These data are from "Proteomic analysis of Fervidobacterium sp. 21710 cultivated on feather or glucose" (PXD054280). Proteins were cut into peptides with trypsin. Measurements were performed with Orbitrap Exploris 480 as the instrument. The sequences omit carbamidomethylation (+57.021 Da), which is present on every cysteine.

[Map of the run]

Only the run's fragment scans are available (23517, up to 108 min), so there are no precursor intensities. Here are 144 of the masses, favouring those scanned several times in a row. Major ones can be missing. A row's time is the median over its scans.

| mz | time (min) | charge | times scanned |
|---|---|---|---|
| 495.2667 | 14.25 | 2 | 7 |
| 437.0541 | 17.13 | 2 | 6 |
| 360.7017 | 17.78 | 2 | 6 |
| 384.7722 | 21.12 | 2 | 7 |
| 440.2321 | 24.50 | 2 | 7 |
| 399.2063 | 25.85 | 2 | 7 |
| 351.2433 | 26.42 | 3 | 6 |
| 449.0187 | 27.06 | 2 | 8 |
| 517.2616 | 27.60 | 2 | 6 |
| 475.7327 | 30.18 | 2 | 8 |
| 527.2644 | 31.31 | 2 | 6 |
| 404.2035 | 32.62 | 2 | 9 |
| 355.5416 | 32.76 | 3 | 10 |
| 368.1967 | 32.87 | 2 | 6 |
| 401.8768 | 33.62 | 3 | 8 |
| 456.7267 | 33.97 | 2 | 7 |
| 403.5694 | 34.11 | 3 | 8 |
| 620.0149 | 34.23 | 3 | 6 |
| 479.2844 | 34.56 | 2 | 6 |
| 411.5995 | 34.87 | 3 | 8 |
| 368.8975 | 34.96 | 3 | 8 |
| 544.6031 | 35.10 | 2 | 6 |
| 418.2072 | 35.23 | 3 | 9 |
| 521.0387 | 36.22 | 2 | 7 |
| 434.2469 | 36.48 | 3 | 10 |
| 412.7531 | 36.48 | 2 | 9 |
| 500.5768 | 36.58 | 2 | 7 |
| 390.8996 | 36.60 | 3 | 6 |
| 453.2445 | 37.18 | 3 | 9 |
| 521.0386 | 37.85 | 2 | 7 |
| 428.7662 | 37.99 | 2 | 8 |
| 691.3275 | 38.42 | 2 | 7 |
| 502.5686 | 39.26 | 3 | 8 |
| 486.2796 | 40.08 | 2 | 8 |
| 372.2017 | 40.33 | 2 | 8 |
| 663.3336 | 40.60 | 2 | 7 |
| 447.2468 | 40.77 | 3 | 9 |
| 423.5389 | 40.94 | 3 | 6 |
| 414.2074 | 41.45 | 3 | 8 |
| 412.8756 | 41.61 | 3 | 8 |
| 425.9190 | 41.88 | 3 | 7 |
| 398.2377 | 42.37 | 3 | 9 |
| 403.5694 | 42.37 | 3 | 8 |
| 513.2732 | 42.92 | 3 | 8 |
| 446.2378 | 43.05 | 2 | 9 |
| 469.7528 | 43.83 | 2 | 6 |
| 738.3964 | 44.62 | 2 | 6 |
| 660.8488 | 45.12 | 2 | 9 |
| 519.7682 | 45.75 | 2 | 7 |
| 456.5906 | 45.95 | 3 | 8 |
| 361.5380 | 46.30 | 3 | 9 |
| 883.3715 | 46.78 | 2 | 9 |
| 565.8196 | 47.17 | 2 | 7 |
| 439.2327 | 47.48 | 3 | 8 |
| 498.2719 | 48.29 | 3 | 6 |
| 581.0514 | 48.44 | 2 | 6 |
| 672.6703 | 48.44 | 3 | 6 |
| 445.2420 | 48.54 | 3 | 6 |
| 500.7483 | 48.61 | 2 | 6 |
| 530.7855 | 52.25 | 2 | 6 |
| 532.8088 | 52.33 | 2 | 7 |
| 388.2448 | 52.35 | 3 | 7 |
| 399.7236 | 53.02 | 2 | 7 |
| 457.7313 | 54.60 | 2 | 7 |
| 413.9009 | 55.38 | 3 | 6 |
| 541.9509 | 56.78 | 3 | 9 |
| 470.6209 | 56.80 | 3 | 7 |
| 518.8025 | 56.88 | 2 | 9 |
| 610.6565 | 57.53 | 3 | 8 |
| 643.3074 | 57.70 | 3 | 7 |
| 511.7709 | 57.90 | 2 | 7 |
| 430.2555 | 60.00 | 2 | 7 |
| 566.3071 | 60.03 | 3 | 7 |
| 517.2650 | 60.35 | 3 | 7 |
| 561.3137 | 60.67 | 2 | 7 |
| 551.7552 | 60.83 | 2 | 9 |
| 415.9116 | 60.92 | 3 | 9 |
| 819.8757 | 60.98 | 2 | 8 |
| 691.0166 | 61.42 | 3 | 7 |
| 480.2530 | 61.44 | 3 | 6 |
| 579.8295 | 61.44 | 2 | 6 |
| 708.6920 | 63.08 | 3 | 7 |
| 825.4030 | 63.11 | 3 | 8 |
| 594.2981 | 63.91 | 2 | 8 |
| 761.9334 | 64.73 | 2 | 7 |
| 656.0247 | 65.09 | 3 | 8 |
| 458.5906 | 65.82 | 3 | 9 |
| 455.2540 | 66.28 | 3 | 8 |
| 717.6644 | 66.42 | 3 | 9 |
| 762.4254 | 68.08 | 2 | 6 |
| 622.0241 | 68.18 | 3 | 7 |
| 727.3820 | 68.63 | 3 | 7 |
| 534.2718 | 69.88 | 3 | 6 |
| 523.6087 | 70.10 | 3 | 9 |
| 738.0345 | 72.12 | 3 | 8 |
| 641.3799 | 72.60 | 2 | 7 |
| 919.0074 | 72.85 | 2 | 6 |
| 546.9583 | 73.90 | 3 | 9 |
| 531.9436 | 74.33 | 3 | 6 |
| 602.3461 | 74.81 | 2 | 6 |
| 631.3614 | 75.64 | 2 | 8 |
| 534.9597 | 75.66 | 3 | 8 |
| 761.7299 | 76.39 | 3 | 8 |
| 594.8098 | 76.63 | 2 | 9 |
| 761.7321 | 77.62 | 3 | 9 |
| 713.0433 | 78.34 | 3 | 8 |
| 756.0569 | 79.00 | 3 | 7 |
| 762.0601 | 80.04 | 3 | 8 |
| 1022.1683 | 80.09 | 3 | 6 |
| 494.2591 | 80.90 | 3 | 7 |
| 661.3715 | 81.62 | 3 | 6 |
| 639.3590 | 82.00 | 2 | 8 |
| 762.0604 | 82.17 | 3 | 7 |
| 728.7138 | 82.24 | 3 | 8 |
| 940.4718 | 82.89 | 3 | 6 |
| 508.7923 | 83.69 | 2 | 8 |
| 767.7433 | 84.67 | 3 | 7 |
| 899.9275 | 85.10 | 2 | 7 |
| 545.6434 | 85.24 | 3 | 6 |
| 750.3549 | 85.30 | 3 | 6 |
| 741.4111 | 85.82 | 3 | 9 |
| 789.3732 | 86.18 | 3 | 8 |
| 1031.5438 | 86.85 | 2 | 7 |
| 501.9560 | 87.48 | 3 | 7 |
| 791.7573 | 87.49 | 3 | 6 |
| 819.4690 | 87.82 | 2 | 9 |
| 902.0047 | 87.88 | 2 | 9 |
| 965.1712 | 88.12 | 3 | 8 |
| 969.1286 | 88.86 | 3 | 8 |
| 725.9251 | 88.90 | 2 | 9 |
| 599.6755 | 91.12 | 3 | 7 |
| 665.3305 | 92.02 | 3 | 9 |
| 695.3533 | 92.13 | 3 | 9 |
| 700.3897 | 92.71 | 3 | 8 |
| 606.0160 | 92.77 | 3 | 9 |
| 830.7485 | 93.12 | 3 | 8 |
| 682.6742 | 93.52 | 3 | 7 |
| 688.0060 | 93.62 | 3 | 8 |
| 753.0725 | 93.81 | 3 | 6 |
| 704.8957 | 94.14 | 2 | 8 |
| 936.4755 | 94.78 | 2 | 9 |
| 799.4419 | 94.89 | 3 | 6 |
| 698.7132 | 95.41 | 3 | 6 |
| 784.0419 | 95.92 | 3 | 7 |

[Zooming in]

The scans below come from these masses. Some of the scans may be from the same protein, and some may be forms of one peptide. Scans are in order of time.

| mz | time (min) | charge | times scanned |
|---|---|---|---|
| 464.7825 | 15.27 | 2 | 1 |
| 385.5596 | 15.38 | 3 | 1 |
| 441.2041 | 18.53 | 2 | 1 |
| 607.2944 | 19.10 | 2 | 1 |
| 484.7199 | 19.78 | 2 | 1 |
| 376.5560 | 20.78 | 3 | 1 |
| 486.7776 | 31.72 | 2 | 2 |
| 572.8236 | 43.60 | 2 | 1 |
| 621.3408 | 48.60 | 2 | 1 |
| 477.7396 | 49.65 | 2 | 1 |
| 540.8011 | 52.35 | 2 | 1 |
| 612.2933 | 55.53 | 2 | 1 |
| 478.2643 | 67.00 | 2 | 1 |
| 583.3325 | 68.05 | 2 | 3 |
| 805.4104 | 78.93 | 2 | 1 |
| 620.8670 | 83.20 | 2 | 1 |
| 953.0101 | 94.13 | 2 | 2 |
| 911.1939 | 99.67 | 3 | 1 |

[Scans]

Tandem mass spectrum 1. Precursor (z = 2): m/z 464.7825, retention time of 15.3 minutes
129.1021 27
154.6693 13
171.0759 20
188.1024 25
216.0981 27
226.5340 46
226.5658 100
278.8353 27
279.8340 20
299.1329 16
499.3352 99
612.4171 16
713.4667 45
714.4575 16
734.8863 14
Candidate peptides: {"NTTIPVRK": 0.90}
Annotated peaks: 129.1021 (y1-H2O+), 188.1024 (a2+), 216.0981 (b2+), 299.1329 (b3-H2O+), 499.3352 (y4+), 612.4171 (y5+), 713.4667 (y6+)

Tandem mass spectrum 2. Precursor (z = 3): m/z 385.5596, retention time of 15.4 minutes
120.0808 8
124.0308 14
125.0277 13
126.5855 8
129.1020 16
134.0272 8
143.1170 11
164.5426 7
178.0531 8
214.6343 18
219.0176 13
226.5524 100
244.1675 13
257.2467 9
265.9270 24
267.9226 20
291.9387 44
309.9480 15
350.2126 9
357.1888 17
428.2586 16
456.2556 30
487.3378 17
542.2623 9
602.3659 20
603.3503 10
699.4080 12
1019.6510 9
Candidate peptides: {"AREVPDAIRK": 0.90}
Annotated peaks: 129.1020 (y1-H2O+), 244.1675 (y4++), 350.2126 (y6++), 357.1888 (b3+), 456.2556 (b4+), 487.3378 (y4+), 602.3659 (y5+), 699.4080 (y6+)

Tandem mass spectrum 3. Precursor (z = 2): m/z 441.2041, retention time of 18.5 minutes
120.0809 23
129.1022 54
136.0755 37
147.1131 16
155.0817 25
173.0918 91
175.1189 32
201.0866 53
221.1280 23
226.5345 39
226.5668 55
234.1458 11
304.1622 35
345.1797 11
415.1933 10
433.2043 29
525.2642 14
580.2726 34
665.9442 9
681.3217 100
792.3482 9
Candidate peptides: {"AETFEER": 0.99}
Annotated peaks: 120.0809 (immonium F), 173.0918 (a2+), 175.1189 (y1+), 201.0866 (b2+), 304.1622 (y2+), 415.1933 (y3-H2O+), 433.2043 (y3+), 580.2726 (y4+), 681.3217 (y5+), 792.3482 (y6-H2O+)

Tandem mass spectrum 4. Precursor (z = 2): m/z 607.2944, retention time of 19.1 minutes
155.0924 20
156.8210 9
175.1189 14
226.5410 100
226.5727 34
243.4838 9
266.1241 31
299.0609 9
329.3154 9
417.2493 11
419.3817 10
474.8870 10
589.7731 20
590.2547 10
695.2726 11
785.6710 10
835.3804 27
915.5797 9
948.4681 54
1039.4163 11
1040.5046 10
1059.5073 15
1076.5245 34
Candidate peptides: {"HQLSSEDIER": 0.99}
Annotated peaks: 175.1189 (y1+), 266.1241 (b2+), 417.2493 (y3+), 835.3804 (y7+), 948.4681 (y8+), 1059.5073 (y9-NH3+), 1076.5245 (y9+)

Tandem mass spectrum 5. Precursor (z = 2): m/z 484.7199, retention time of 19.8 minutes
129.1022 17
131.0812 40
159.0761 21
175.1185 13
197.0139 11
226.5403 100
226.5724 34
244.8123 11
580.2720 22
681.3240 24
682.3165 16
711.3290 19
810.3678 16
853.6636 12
Against scan 3, this peptide measures about 87.03 Da heavier. Recurring here: scan 3's y1+, y4+ and y5+.
Candidate peptides: {"SAETFEER": 0.99}
Annotated peaks: 131.0812 (a2+), 159.0761 (b2+), 175.1185 (y1+), 580.2720 (y4+), 681.3240 (y5+), 810.3678 (y6+)

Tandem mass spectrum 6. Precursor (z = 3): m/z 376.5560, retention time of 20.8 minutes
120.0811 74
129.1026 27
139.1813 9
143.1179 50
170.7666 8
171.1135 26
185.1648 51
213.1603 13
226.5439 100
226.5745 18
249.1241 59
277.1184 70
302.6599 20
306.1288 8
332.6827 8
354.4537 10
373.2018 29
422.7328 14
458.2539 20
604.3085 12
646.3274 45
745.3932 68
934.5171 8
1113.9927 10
Candidate peptides: {"VLAVVGNRDGK": 0.90}
Annotated peaks: 129.1026 (y1-H2O+), 185.1648 (a2+), 213.1603 (b2+), 373.2018 (y7++), 422.7328 (y8++), 458.2539 (y9++), 646.3274 (y6+), 745.3932 (y7+)

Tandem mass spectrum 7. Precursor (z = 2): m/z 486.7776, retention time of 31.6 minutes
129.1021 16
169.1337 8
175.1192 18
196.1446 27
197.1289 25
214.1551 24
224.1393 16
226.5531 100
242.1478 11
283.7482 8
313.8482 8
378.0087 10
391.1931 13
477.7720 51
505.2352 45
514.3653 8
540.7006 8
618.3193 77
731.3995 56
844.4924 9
Candidate peptides: {"QLILNSER": 0.99}
Annotated peaks: 175.1192 (y1+), 214.1551 (a2+), 224.1393 (b2-H2O+), 242.1478 (b2+), 391.1931 (y3+), 477.7720 (precursor-H2O++), 505.2352 (y4+), 618.3193 (y5+), 731.3995 (y6+), 844.4924 (y7+)

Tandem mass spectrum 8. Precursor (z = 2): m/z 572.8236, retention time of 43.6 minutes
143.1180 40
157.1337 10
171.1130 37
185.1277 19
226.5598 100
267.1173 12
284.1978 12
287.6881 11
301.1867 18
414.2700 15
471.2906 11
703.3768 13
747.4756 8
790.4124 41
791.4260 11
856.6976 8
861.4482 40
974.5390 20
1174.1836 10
Candidate peptides: {"AVIASTMGPGIK": 0.99}
Annotated peaks: 143.1180 (a2+), 157.1337 (int. IA-CO), 171.1130 (b2+), 185.1277 (int. IA), 284.1978 (b3+), 414.2700 (y4+), 471.2906 (y5+), 703.3768 (y7+), 790.4124 (y8+), 861.4482 (y9+), 974.5390 (y10+)

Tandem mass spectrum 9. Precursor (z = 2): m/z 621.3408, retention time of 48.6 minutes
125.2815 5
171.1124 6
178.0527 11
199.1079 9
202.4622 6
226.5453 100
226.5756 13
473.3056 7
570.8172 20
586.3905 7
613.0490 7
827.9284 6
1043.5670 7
Candidate peptides: {"TPEDNVIINVK": 0.90}
Annotated peaks: 171.1124 (a2+), 199.1079 (b2+), 473.3056 (y4+), 570.8172 (y10++), 586.3905 (y5+), 1043.5670 (y9+)

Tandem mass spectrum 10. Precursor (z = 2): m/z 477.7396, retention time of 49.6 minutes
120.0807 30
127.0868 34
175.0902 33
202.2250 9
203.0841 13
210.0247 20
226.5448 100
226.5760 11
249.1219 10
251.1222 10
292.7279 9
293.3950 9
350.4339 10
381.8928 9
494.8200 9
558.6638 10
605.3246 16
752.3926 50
Candidate peptides: {"AMFESLTR": 0.65}
Annotated peaks: 120.0807 (immonium F), 175.0902 (a2+), 203.0841 (b2+), 605.3246 (y5+), 752.3926 (y6+)

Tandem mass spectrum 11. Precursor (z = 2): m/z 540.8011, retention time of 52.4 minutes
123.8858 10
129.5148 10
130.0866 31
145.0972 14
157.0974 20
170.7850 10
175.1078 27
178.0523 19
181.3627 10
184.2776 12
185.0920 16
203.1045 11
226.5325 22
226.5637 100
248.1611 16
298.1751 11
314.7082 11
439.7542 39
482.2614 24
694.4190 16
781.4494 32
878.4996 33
Candidate peptides: {"TTPSIVSFTK": 0.99}
Annotated peaks: 130.0866 (y1-NH3+), 175.1078 (a2+), 185.0920 (b2-H2O+), 203.1045 (b2+), 248.1611 (y2+), 298.1751 (int. PSI), 439.7542 (y8++), 482.2614 (y4+), 694.4190 (y6+), 781.4494 (y7+), 878.4996 (y8+)

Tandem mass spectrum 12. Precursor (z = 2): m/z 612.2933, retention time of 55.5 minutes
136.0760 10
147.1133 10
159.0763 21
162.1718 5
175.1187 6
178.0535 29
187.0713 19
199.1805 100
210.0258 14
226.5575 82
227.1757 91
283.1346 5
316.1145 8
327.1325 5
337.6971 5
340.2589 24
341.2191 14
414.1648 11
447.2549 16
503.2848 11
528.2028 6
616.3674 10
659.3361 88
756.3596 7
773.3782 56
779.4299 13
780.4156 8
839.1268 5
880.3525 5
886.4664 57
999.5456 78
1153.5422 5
Candidate peptides: {"DAEEYLGGEIK": 0.90}
Annotated peaks: 136.0760 (immonium Y), 147.1133 (y1+), 159.0763 (a2+), 187.0713 (b2+), 316.1145 (b3+), 503.2848 (y5+), 616.3674 (y6+), 779.4299 (y7+)

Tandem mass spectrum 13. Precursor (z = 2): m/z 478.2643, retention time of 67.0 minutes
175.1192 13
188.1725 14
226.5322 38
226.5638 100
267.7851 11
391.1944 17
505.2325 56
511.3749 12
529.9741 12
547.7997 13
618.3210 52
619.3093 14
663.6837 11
Compared with scan 7, the neutral mass is about 17.03 Da lighter. The peaks in common include scan 7's y1+, y3+, y4+ and y5+.
Candidate peptides: {"[Gln->pyro-Glu]-QLILNSER": 0.99}
Annotated peaks: 175.1192 (y1+), 391.1944 (y3+), 505.2325 (y4+), 618.3210 (y5+)

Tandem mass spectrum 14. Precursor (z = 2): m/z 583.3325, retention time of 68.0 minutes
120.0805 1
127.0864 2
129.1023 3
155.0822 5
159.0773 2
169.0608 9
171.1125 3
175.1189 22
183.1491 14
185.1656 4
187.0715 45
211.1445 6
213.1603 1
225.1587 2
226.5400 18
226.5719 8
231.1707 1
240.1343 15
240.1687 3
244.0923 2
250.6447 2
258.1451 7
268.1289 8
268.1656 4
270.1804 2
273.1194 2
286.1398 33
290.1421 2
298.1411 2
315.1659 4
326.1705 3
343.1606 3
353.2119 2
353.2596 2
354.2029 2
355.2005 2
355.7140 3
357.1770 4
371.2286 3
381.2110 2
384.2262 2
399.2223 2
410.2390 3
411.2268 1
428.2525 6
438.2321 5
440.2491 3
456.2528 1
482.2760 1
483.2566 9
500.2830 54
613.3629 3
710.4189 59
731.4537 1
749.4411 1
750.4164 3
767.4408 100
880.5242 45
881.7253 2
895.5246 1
Candidate peptides: {"DGILGPIPIDR": 0.99}
Annotated peaks: 127.0864 (int. GP-CO), 155.0822 (int. GP), 171.1125 (int. GI), 175.1189 (y1+), 183.1491 (int. PI-CO), 211.1445 (int. PI), 258.1451 (a3+), 268.1289 (b3-H2O+), 268.1656 (int. LGP), 273.1194 (y2-NH3+), 286.1398 (b3+), 290.1421 (y2+), 326.1705 (int. PID), 355.7140 (y6++), 371.2286 (a4+), 381.2110 (b4-H2O+), 384.2262 (y7++), 399.2223 (b4+), 438.2321 (b5-H2O+), 482.2760 (y4-H2O+), 483.2566 (y4-NH3+), 500.2830 (y4+), 613.3629 (y5+), 710.4189 (y6+), 750.4164 (y7-NH3+), 767.4408 (y7+), 880.5242 (y8+)

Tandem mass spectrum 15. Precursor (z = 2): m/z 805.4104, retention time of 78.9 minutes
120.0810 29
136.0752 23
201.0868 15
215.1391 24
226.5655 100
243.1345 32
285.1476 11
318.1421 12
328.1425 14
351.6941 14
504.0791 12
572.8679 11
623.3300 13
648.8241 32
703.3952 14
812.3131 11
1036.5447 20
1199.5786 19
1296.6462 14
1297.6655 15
Candidate peptides: {"LEAPYGENILEFSK": 0.90}
Annotated peaks: 120.0810 (immonium F), 136.0752 (immonium Y), 201.0868 (int. EA), 215.1391 (a2+), 243.1345 (b2+), 318.1421 (int. PYG), 623.3300 (y5+), 648.8241 (y11++), 1036.5447 (y9+), 1199.5786 (y10+), 1296.6462 (y11+)

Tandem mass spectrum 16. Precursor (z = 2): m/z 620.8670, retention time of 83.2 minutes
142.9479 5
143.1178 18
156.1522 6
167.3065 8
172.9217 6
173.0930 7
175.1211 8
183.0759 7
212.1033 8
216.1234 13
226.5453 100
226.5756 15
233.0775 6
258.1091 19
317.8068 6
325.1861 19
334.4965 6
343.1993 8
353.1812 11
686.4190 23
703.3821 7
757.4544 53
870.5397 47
Candidate peptides: {"EAGIIAGLEVLR": 0.90}
Annotated peaks: 173.0930 (a2+), 175.1211 (y1+), 183.0759 (b2-H2O+), 258.1091 (b3+), 353.1812 (b4-H2O+), 686.4190 (y6+), 757.4544 (y7+), 870.5397 (y8+)

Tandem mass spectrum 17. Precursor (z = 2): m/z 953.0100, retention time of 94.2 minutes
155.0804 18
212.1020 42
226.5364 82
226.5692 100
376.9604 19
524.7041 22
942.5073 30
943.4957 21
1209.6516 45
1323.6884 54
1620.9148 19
Candidate peptides: {"GVTPNLGGPGIGFFTTLEK": 0.60}
Annotated peaks: 212.1020 (int. GGP), 942.5073 (y8+), 1209.6516 (y11+), 1323.6884 (y13+)

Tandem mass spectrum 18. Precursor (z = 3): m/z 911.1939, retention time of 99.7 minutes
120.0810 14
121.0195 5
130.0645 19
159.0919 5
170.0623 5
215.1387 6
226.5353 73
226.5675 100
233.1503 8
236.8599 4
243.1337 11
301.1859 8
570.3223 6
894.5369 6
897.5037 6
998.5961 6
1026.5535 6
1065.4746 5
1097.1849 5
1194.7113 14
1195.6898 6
Candidate peptides: {"ELVPQNVVFIVVAEPVSLALLEAPGK": 0.60}
Annotated peaks: 120.0810 (immonium F), 215.1387 (a2+), 243.1337 (b2+), 301.1859 (y3+), 894.5369 (y9-NH3+), 998.5961 (y10+), 1026.5535 (b9+), 1194.7113 (y12+), 1195.6898 (y23++)

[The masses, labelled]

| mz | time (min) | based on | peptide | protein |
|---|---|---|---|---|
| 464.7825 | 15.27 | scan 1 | NTTIPVRK | dnaK |
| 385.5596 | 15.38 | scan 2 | AREVPDAIRK | rpsE |
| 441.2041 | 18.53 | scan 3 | AETFEER | rpsE |
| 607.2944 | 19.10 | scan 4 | HQLSSEDIER | dnaK |
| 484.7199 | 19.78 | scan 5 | SAETFEER | rpsE |
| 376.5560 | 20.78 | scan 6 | VLAVVGNRDGK | rpsE |
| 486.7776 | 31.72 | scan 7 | QLILNSER | dnaK |
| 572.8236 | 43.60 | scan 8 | AVIASTMGPGIK | rplA |
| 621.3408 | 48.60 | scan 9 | TPEDNVIINVK | Asp23/Gls24 family envelope stress response protein (A0A7V4KDX0) |
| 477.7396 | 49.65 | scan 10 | AMFESLTR (uncertain) | dnaK, if the peptide is right |
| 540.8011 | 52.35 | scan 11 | TTPSIVSFTK | dnaK |
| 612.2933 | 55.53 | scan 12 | DAEEYLGGEIK | dnaK |
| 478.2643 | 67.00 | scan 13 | [Gln->pyro-Glu]-QLILNSER | dnaK |
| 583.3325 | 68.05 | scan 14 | DGILGPIPIDR | a variant or close relative of gcvPA |
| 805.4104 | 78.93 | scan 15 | LEAPYGENILEFSK | Asp23/Gls24 family envelope stress response protein (A0A7V4KDX0) |
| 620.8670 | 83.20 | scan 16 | EAGIIAGLEVLR | dnaK |
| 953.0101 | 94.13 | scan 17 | GVTPNLGGPGIGFFTTLEK (uncertain) | gcvPA, if the peptide is right |
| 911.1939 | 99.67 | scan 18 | ELVPQNVVFIVVAEPVSLALLEAPGK (uncertain) | gcvPA, if the peptide is right |

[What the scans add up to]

- Scans 1, 4, 7, 11, 12, 13 and 16: 6 peptides of Chaperone protein DnaK (dnaK, A0A172T159, Fervidobacterium pennivorans). These scans cover residues 39-48, 61-68, 106-116, 136-147, 395-402 and 485-494 of its 597 residues. Scan 10 may belong here too.
- Scans 2, 3, 5 and 6: 4 peptides of Small ribosomal subunit protein uS5 (rpsE, A0A832IKC4, Fervidobacterium pennivorans). These scans cover residues 11-18, 39-49 and 57-66 of its 176 residues.
- Scans 9 and 15: 2 peptides of Asp23/Gls24 family envelope stress response protein (ENT78_07460, A0A7V4KDX0, Fervidobacterium pennivorans). These scans cover residues 44-68 of its 105 residues.